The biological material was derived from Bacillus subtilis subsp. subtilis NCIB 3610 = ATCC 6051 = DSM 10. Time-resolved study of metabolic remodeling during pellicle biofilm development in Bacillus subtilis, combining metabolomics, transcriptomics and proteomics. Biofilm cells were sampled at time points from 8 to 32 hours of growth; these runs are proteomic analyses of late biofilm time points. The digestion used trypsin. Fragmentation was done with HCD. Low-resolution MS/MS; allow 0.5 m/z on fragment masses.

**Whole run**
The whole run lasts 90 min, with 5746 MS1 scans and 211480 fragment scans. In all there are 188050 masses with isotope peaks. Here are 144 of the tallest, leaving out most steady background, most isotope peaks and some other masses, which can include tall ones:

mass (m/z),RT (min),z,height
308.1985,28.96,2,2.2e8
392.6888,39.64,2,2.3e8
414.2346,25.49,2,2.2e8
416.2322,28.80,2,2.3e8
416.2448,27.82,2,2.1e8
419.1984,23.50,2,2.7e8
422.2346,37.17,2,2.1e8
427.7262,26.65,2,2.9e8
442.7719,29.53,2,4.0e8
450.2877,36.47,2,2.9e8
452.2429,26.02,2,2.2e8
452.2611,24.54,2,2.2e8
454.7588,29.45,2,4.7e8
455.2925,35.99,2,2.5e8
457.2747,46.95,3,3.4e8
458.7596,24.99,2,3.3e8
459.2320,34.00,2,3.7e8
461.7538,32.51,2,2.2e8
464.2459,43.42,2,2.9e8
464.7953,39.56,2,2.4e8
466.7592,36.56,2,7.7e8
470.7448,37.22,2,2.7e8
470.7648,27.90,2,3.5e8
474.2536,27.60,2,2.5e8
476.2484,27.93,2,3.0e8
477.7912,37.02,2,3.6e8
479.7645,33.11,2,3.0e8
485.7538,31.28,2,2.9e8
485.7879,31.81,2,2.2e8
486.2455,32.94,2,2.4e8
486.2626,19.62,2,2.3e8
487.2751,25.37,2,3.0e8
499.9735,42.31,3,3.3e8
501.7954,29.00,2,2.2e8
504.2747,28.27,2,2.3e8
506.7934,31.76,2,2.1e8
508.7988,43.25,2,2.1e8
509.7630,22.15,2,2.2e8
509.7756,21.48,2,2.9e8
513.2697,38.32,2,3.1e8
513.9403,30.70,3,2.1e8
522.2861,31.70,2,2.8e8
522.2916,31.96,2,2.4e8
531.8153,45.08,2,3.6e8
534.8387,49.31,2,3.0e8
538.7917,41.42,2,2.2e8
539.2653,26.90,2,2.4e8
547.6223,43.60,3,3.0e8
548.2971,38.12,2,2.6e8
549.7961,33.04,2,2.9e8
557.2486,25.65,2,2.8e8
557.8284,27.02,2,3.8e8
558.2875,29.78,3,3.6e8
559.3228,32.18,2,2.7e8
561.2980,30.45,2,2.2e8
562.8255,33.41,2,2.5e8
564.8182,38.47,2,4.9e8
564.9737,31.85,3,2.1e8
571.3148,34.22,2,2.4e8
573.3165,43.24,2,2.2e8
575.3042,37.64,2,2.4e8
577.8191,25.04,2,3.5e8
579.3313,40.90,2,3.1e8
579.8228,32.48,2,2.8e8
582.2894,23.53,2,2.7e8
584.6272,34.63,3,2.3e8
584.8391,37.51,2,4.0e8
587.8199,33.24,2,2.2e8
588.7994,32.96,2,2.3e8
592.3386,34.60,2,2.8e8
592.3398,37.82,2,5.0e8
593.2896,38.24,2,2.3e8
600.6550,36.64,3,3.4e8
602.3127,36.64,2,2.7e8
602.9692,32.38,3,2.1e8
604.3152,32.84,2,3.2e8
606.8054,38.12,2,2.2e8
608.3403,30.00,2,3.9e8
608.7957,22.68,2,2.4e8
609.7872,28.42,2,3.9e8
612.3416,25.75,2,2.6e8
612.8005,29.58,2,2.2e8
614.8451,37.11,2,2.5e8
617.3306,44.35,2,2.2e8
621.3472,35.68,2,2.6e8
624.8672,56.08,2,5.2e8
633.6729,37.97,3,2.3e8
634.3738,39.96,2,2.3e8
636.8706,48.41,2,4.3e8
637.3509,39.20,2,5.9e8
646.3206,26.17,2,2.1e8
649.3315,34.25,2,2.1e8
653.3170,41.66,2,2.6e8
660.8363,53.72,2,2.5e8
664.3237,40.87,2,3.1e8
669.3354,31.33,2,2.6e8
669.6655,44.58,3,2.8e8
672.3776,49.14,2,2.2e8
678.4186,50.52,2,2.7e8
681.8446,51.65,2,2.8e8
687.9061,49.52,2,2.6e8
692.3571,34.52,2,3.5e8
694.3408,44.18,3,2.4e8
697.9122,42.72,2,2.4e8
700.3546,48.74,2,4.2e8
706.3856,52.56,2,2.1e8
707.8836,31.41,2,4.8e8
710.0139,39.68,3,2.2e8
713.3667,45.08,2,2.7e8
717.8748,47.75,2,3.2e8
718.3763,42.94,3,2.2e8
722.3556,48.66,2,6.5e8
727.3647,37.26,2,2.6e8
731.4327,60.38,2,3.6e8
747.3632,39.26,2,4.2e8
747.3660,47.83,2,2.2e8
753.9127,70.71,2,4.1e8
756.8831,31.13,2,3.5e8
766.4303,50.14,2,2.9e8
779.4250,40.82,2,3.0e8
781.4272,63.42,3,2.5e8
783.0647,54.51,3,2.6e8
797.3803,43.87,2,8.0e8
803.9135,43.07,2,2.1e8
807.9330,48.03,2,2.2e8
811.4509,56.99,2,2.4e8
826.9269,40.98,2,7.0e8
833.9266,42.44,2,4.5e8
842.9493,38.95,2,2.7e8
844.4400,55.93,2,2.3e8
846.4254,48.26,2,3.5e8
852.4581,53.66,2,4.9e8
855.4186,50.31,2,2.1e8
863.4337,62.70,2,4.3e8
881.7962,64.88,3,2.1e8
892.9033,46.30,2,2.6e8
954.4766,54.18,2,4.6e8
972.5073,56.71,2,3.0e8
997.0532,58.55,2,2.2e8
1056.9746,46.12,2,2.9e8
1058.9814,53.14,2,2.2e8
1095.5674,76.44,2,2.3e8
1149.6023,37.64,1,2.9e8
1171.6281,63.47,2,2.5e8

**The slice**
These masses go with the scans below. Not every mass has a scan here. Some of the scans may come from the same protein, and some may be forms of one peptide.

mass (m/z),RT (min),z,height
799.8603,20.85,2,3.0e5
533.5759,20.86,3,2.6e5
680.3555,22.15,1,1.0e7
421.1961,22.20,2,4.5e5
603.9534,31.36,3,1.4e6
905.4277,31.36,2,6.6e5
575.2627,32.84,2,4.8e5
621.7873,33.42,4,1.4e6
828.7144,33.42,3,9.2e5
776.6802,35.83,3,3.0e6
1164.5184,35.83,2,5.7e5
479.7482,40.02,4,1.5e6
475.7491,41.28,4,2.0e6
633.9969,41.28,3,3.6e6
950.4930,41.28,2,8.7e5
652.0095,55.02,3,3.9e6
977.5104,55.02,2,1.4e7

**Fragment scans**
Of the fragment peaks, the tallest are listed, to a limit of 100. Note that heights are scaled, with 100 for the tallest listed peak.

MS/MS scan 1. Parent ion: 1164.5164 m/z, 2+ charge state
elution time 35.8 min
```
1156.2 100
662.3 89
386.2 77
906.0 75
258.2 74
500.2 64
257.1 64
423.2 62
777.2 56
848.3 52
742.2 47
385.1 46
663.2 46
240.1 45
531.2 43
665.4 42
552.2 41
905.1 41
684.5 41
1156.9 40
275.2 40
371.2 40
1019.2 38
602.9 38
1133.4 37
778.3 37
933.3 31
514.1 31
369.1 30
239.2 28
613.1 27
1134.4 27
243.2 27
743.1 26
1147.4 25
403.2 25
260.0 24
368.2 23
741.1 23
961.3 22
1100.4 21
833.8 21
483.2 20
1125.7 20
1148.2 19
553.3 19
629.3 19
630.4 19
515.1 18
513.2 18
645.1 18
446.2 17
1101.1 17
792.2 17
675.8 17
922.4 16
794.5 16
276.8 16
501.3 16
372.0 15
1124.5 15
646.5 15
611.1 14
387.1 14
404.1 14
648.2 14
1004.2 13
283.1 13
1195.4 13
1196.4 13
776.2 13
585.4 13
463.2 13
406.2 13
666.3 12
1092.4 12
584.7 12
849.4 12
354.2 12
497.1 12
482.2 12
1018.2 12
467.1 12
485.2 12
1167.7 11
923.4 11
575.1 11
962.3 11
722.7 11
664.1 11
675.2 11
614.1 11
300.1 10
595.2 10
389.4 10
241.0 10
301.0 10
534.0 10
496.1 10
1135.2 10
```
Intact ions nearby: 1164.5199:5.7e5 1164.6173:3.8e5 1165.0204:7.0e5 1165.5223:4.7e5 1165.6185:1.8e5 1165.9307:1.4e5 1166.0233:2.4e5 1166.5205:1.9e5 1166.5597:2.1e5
Putative peptide: EGNMSREEAEAYLADMQQQK [99%]
From: Sulfite reductase [NADPH] flavoprotein alpha-component (cysJ, O32214)
Assigned peaks:
y2-H2O 257.1
y2 275.2
b3-H2O 283.1
b3 301.0
y3-H2O 385.1
y3 403.2
y4-H2O 513.2
y4 531.2
b11++ 602.9
y5 662.3
y5 isotope 663.2
b6 675.2
b12++ 684.5
a7 776.2
y6 777.2
y7 848.3
y7 isotope 849.4
b8 933.3
y8 961.3
y8 isotope 962.3
y9 1124.5
b10 1133.4
b10 isotope 1134.4

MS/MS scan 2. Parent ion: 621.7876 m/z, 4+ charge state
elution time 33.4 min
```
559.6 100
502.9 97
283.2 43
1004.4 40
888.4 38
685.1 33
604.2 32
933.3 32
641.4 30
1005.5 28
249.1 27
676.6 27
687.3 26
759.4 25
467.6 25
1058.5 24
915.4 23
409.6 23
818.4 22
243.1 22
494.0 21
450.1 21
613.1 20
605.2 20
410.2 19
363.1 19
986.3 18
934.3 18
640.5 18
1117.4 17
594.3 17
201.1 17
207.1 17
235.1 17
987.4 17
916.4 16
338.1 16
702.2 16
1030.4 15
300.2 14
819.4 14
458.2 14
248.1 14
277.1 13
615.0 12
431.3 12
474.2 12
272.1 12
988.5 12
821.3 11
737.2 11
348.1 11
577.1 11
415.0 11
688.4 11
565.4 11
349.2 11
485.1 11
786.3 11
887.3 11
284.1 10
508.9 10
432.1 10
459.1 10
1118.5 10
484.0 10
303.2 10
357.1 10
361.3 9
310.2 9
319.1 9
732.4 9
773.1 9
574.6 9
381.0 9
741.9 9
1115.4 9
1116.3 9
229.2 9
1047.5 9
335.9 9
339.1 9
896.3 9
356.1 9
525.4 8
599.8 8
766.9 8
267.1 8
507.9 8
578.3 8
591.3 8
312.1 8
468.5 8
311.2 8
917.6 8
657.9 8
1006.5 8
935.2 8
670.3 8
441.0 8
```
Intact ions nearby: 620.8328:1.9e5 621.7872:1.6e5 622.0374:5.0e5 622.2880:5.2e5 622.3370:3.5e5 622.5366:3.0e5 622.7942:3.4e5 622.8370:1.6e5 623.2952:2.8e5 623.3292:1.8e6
Relative to scan 1, the neutral mass is about 156.10 Da heavier. Shifted by that mass: scan 1's y2 to 431.3 (y3 here), y4 to 687.3 (y5 here), y5 to 818.4 (y6 here), y7 to 1004.4 (y8 here).
Putative peptide: EGNMSREEAEAYLADMQQQKR [99%]
From: Sulfite reductase [NADPH] flavoprotein alpha-component (cysJ, O32214)
Assigned peaks:
y2 303.2
b6++ 338.1
y3 431.3
b9++ or y8++ 502.9
y9++ 559.6
y15+++ 604.2
y5-NH3 670.3
y11++ 676.6
y17+++ 685.1
y5 687.3
y5 isotope 688.4
y6 818.4
y6 isotope 819.4
y7-H2O or b8-H2O 915.4
b8 or y7 933.3
b9-H2O 986.3
y8 1004.4
y8 isotope 1005.5

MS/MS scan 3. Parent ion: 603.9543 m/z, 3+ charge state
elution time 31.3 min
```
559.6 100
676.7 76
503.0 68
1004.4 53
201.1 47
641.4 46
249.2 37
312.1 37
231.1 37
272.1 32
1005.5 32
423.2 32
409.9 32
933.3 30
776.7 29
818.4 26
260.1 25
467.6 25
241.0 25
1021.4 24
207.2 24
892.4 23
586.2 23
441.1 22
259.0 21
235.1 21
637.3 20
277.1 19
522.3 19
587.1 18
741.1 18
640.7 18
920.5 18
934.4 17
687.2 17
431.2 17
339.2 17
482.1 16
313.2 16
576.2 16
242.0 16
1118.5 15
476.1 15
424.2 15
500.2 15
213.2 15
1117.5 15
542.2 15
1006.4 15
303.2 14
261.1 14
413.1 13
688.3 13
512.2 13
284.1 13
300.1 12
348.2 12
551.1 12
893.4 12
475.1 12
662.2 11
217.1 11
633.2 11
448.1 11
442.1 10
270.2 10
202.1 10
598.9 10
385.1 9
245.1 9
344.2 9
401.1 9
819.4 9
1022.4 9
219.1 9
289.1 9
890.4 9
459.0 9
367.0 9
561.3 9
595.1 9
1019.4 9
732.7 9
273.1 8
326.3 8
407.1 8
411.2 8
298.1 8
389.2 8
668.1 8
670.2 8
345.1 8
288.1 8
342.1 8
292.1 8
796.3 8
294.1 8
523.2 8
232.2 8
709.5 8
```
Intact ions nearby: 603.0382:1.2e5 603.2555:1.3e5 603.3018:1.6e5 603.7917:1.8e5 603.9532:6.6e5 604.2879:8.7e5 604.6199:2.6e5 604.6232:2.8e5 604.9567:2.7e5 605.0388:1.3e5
Against scan 2, the neutral mass is about 674.28 Da lighter. The peaks in common include that scan's y2, y6, y8, y9++ and y11++.
Putative peptide: EEAEAYLADMQQQKR [99%]
From: Sulfite reductase [NADPH] flavoprotein alpha-component (cysJ, O32214)
Assigned peaks:
a2 231.1
b2-H2O 241.0
b2 259.0
y2 303.2
y7+++ or b3-H2O 312.1
y6++ 409.9
y3 or a4 431.2
b4-H2O 441.1
b4 459.0
y8++ 503.0
y9++ 559.6
y11++ 676.7
y6 818.4
y6 isotope 819.4
y7 933.3
y7 isotope 934.4
y8 1004.4
y8 isotope 1005.5
y9 1117.5

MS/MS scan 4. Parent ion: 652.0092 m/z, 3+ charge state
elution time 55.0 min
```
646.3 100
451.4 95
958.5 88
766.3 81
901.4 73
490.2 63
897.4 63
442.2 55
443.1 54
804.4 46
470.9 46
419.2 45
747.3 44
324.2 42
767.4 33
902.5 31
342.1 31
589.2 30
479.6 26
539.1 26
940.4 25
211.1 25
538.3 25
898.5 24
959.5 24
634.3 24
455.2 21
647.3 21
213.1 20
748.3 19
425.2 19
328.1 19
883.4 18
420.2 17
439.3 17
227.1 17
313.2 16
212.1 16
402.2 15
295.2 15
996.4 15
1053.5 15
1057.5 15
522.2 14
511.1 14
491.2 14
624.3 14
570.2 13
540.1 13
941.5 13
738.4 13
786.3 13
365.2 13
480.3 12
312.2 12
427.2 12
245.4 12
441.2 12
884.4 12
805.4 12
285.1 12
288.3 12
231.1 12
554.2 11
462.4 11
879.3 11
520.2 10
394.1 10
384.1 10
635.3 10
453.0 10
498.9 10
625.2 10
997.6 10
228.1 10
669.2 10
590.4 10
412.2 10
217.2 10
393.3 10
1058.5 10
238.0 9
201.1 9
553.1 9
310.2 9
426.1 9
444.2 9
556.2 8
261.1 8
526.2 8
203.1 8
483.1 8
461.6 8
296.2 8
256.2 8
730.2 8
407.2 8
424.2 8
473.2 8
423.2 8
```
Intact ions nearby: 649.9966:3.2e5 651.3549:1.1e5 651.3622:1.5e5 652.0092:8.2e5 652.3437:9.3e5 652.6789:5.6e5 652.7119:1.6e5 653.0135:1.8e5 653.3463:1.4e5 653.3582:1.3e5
Putative peptide: DPETPIIMVGPGTGVAPFR [99%]
From: Sulfite reductase [NADPH] flavoprotein alpha-component (cysJ, O32214) (or a close relative)
Assigned peaks:
b3 342.1
y3 419.2
y3 isotope 420.2
y9++ 451.4
y4-NH3 473.2
y10++ 479.6
y4 490.2
y4 isotope 491.2
b9++ 498.9
y5 589.2
y5 isotope 590.4
y6 646.3
y6 isotope 647.3
y7-NH3 730.2
y7 747.3
b7 766.3
b7 isotope 767.4
y8 804.4
y8 isotope 805.4
b8 897.4
b8 isotope 898.5
y9 901.4
y9 isotope 902.5
y10 958.5
y10 isotope 959.5
b9 996.4
b9 isotope 997.6
b10 1053.5
y11 1057.5
y11 isotope 1058.5

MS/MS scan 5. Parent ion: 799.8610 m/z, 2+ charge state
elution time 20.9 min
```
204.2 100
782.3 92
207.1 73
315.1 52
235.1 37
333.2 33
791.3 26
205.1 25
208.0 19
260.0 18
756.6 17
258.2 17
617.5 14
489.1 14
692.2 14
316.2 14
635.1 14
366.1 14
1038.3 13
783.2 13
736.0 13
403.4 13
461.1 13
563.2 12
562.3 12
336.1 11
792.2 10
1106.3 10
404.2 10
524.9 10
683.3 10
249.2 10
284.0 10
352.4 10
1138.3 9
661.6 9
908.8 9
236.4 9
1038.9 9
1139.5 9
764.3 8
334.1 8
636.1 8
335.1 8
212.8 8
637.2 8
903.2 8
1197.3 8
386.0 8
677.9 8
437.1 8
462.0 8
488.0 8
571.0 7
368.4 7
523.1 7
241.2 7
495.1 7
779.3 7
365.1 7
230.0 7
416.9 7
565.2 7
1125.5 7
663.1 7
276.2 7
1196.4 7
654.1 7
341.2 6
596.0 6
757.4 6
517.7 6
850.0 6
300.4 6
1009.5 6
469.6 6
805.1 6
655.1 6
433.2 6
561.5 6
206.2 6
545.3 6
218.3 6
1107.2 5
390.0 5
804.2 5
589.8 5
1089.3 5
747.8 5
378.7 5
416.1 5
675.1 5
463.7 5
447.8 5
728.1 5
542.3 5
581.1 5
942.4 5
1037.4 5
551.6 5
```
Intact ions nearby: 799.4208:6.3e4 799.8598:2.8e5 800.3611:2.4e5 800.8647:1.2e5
Putative peptide: SFMQEREETGAEGK [99%]
From: Sulfite reductase [NADPH] flavoprotein alpha-component (cysJ, O32214)
Assigned peaks:
y2 204.2
a2 207.1
b2 235.1
y3 333.2
b3 366.1
y4 404.2
y6-NH3 545.3
y6 562.3
y11++ 617.5
y13++ 756.6
b6 779.3
a8 1009.5
b8 1037.4
b9 1138.3

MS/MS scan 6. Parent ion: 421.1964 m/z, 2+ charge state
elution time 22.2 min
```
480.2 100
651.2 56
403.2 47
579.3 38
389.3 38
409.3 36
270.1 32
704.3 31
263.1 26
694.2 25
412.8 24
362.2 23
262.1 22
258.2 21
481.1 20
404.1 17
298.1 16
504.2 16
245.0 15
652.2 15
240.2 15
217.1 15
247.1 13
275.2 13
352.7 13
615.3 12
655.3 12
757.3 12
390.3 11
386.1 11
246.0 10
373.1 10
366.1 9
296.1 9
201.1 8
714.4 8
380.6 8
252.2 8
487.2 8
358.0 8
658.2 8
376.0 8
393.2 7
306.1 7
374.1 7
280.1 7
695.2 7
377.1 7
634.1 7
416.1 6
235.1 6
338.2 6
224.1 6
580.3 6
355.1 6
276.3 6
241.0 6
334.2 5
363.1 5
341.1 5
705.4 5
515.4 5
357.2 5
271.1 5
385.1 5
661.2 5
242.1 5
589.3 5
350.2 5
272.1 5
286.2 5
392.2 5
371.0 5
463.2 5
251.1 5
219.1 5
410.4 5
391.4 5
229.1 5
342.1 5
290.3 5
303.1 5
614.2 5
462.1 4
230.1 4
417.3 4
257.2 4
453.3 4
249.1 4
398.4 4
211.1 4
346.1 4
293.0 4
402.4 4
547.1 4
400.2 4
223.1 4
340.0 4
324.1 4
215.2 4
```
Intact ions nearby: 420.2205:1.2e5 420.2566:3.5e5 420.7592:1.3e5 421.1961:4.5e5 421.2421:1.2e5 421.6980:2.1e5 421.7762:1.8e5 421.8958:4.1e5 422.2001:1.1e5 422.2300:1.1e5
Putative peptide: M[Oxidation]DVAFSR [95%]
From: Sulfite reductase [NADPH] flavoprotein alpha-component (cysJ, O32214)
Assigned peaks:
a2 235.1
b2-H2O 245.0
y2 262.1
b2 263.1
b3 362.2
b3 isotope 363.1
y3-NH3 392.2
y3 409.3
y3 isotope 410.4
y4-NH3 463.2
y4 480.2
y4 isotope 481.1
y5 579.3
y6 694.2
y6 isotope 695.2

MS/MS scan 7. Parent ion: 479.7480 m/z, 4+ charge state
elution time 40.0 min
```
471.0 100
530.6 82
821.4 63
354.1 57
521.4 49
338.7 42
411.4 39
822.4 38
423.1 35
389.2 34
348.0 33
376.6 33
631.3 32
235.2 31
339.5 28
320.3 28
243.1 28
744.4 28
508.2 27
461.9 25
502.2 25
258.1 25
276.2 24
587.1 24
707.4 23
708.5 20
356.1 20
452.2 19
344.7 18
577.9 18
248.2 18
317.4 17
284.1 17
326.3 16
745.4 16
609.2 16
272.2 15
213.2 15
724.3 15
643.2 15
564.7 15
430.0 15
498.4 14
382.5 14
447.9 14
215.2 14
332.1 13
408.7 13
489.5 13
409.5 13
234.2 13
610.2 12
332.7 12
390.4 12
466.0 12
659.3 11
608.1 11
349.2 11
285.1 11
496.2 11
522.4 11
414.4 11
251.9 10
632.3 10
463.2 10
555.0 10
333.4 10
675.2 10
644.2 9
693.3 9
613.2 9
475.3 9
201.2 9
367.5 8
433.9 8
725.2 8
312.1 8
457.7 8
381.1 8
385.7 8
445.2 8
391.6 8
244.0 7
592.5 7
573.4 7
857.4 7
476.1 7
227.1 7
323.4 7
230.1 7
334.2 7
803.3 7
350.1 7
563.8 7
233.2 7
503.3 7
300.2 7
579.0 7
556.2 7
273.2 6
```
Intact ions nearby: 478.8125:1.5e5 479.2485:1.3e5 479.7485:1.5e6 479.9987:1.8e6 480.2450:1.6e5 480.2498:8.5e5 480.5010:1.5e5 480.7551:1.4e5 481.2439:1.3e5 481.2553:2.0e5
Putative peptide: HM[Oxidation]AHDVHNTLLEIIEK [99%]
From: Sulfite reductase [NADPH] flavoprotein alpha-component (cysJ, O32214)
Assigned peaks:
y2 276.2
b6++ or b9+++ 354.1
b3 356.1
y3 389.2
y3 isotope 390.4
y4 502.2
y4 isotope 503.3
b9-H2O++ or y13+++ 521.4
b9++ 530.6
b10++ 587.1
b5 608.1
y5 631.3
y5 isotope 632.3
b11++ 643.2
b6 707.4
y6 744.4
y6 isotope 745.4
b14++ 821.4
y7 857.4

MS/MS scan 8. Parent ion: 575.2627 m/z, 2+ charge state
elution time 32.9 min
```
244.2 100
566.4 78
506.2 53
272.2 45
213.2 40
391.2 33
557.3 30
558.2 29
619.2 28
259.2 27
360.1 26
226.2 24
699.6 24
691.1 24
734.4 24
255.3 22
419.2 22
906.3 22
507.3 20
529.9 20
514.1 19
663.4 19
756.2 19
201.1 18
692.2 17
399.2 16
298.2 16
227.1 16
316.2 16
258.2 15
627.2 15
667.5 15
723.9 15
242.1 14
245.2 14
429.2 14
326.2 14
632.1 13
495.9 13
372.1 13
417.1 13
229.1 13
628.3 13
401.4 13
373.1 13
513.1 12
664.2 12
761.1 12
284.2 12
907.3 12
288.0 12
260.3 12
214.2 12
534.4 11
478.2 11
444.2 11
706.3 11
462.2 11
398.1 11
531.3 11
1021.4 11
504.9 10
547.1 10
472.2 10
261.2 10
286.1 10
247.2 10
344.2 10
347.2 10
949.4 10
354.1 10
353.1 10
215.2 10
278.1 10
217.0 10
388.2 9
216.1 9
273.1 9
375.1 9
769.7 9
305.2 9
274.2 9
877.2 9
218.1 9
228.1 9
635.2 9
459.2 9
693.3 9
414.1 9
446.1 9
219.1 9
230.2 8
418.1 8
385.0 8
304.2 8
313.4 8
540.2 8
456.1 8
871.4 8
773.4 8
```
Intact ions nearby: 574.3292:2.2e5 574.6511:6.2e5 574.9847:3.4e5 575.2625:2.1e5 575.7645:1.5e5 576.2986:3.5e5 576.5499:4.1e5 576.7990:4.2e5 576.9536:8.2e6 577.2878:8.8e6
Putative peptide: QDGDDLSFPR [99%]
From: Putative glycosyltransferase EpsE (epsE, P71054)
Assigned peaks:
b2 244.2
y2 272.2
a4 388.2
b4-H2O 398.1
b4-NH3 399.2
y3 419.2
y4 506.2
y4 isotope 507.3
b5-H2O 513.1
b5-NH3 514.1
b5 531.3
precursor-H2O++ 566.4
y5 619.2
b6-NH3 627.2
y6 734.4
y8 906.3
y8 isotope 907.3
y9 1021.4

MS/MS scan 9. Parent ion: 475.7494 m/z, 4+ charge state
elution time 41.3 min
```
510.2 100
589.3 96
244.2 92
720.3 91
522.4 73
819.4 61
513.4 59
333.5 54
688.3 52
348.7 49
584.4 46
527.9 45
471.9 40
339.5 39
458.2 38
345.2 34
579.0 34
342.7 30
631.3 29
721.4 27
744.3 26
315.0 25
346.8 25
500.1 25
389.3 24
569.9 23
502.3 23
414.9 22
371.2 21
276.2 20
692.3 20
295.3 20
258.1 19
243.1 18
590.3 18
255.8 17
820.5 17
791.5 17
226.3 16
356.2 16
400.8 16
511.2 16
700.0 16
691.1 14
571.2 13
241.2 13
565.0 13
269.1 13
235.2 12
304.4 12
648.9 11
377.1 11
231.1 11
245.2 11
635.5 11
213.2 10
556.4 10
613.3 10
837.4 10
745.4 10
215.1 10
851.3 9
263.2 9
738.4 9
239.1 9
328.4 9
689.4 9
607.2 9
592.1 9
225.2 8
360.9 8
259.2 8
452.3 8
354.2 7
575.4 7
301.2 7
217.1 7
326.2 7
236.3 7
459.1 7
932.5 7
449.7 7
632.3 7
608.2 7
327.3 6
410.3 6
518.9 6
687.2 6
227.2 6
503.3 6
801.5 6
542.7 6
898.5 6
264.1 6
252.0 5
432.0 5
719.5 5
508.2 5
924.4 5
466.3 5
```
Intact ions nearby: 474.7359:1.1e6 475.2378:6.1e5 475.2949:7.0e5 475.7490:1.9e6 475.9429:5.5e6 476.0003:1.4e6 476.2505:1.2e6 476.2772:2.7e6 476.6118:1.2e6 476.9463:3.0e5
Relative to scan 7, this peptide measures about 15.99 Da lighter. Shared peaks include that scan's y2, y3, y4, y5 and y6. Moved by the same mass, divided by the ion's charge: that scan's b5 to 592.1, b9++ to 522.4, b10++ to 579.0, b11++ to 635.5.
Putative peptide: HMAHDVHNTLLEIIEK [99%]
From: Sulfite reductase [NADPH] flavoprotein alpha-component (cysJ, O32214)
Assigned peaks:
b4++ 239.1
b2 269.1
y2 276.2
b9+++ 348.7
y3-H2O 371.2
y3 389.3
b7++ 414.9
b8++ 471.9
y4 502.3
y4 isotope 503.3
b9++ 522.4
b10++ 579.0
b5 592.1
y5-H2O 613.3
y5 631.3
y5 isotope 632.3
b11++ 635.5
b6 or b12-H2O++ 691.1
b12++ 700.0
y6 744.3
y6 isotope 745.4

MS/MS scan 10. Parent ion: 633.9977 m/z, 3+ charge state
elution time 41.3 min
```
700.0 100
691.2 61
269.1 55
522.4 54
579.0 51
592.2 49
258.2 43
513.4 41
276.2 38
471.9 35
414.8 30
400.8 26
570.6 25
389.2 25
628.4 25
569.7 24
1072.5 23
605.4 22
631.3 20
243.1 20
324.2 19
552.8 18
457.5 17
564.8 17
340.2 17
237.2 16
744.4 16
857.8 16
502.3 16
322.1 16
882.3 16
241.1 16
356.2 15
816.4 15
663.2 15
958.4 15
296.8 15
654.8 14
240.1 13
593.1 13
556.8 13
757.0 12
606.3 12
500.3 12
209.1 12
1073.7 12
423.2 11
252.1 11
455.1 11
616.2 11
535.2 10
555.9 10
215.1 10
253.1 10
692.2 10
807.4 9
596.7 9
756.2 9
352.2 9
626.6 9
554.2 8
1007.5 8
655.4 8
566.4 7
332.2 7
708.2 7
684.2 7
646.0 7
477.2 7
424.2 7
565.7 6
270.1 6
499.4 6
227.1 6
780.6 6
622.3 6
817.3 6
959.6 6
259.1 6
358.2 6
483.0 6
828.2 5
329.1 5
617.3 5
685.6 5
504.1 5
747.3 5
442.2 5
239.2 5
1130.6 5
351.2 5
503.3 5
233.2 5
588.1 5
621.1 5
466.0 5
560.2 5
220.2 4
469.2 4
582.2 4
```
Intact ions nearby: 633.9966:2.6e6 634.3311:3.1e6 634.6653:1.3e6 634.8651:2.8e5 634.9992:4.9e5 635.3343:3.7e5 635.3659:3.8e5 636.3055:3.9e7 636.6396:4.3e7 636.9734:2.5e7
The same neutral mass as scan 9, at another charge and at about the same time. Shared peaks include scan 9's b9++, b10++, b12++, y2, y3, y4, y5 and y6.
Putative peptide: HMAHDVHNTLLEIIEK [99%]
From: Sulfite reductase [NADPH] flavoprotein alpha-component (cysJ, O32214)
Assigned peaks:
b4++ 239.2
a2 241.1
b2 269.1
y2 276.2
b5++ 296.8
b3-H2O 322.1
b3 340.2
y3 389.2
b7++ 414.8
b8++ 471.9
b4 477.2
y4 502.3
y4 isotope 503.3
b9-H2O++ 513.4
b9++ 522.4
b10-H2O++ 569.7
b10++ 579.0
b5 592.2
b5 isotope 593.1
y10++ 605.4
y5 631.3
y11++ 654.8
b6 691.2
b6 isotope 692.2
b12++ 700.0
y6 744.4
b13++ 756.2
y14++ 816.4
b7 828.2
y9 1072.5
y9 isotope 1073.7

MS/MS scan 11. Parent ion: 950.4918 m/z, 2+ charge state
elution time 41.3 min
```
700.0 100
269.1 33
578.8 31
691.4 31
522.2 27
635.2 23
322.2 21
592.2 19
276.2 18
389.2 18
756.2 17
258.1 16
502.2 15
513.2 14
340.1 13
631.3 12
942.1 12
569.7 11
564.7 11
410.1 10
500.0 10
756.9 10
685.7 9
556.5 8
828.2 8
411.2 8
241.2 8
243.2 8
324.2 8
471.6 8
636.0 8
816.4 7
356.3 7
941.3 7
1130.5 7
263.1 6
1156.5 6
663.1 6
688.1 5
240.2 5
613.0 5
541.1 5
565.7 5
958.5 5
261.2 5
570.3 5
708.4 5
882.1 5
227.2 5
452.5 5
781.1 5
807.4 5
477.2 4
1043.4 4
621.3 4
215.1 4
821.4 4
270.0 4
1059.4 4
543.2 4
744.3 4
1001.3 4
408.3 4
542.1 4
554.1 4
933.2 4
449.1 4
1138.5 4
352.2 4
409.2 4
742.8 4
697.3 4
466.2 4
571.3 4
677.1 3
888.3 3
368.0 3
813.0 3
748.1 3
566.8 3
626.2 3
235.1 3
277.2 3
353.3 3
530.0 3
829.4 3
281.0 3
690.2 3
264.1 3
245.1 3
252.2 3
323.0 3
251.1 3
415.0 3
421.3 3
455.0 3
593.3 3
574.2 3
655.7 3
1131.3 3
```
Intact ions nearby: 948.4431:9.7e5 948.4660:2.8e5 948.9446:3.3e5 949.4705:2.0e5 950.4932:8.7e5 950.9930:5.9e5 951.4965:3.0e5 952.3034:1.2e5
The same neutral mass as scan 9, in a different charge state and at about the same time. Shared peaks include scan 9's b10++, b11++, b12++, y2, y3, y4, y5 and y6.
Putative peptide: HMAHDVHNTLLEIIEK [99%]
From: Sulfite reductase [NADPH] flavoprotein alpha-component (cysJ, O32214)
Assigned peaks:
a2 241.2
b2-H2O 251.1
y2-H2O 258.1
b2 269.1
y2 276.2
b3-H2O 322.2
b3 340.1
y3 389.2
a4 449.1
b4 477.2
y4 502.2
b9++ 522.2
b5-H2O 574.2
b10++ 578.8
b5 592.2
b5 isotope 593.3
y5 631.3
b11++ 635.2
b6 691.4
b12++ 700.0
y6 744.3
b7 828.2
b7 isotope 829.4
y8 958.5
b9 1043.4
b10-H2O 1138.5
b10 1156.5

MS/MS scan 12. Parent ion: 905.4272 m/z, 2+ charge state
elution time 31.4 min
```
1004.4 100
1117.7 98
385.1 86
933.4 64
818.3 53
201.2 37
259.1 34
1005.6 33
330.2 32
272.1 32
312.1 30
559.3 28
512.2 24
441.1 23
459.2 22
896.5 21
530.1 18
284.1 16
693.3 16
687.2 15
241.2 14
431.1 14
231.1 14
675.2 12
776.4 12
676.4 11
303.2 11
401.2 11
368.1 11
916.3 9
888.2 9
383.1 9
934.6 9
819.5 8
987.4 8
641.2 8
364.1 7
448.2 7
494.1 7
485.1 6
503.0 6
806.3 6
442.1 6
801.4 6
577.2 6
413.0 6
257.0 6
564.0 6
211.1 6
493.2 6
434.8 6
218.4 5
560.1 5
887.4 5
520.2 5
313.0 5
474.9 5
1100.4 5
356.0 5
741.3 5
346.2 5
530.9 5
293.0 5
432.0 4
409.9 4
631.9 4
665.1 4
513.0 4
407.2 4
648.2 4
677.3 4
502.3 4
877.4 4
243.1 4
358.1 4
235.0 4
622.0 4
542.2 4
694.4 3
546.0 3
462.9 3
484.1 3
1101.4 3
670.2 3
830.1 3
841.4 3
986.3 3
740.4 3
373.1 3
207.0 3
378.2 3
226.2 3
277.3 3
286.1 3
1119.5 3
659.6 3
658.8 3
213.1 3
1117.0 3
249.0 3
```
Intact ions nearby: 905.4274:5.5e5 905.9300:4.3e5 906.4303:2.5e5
Same neutral mass as scan 3, at another charge and at about the same time. Recurring here: scan 3's b2, b4, y2, y6, y7, y8 and y9.
Putative peptide: EEAEAYLADMQQQKR [99%]
From: Sulfite reductase [NADPH] flavoprotein alpha-component (cysJ, O32214)
Assigned peaks:
a2 231.1
b2-H2O 241.2
b2 259.1
y2-NH3 286.1
y2 303.2
b3-H2O 312.1
b3 330.2
y3 or a4 431.1
b4-H2O 441.1
b4-H2O isotope 442.1
b4 459.2
a5 502.3
b5-H2O 512.2
b5 530.1
y4 559.3
y4 isotope 560.1
b6-H2O 675.2
y5 687.2
b6 693.3
b6 isotope 694.4
y13++ 776.4
y6-NH3 801.4
b7 806.3
y6 818.3
y6 isotope 819.5
b8 877.4
precursor-H2O++ 896.5
y7 933.4
y7 isotope 934.6
y8-NH3 987.4
y8 1004.4
y8 isotope 1005.6
y9 1117.7

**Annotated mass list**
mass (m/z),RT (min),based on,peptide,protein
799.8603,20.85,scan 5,SFMQEREETGAEGK,cysJ
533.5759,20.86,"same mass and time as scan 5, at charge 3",SFMQEREETGAEGK,cysJ
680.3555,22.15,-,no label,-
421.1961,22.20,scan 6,M[Oxidation]DVAFSR,cysJ
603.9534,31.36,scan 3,EEAEAYLADMQQQKR,cysJ
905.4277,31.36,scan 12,EEAEAYLADMQQQKR,cysJ
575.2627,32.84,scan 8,QDGDDLSFPR,epsE
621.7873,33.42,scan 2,EGNMSREEAEAYLADMQQQKR,cysJ
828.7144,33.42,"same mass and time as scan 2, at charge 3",EGNMSREEAEAYLADMQQQKR,cysJ
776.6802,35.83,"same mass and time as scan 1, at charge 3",EGNMSREEAEAYLADMQQQK,cysJ
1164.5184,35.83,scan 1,EGNMSREEAEAYLADMQQQK,cysJ
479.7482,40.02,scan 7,HM[Oxidation]AHDVHNTLLEIIEK,cysJ
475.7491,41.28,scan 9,HMAHDVHNTLLEIIEK,cysJ
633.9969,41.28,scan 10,HMAHDVHNTLLEIIEK,cysJ
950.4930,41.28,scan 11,HMAHDVHNTLLEIIEK,cysJ
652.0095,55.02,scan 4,DPETPIIMVGPGTGVAPFR,cysJ (or a close relative)
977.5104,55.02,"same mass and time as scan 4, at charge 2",DPETPIIMVGPGTGVAPFR,cysJ (or a close relative)

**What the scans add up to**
- Scans 1, 2, 3, 4, 5, 6, 7, 9, 10, 11 and 12: 7 peptides of Sulfite reductase [NADPH] flavoprotein alpha-component (cysJ, O32214). These scans cover residues 456-488, 520-526 and 563-599 of its 605 residues. 1 of the peptides could also come from a close relative.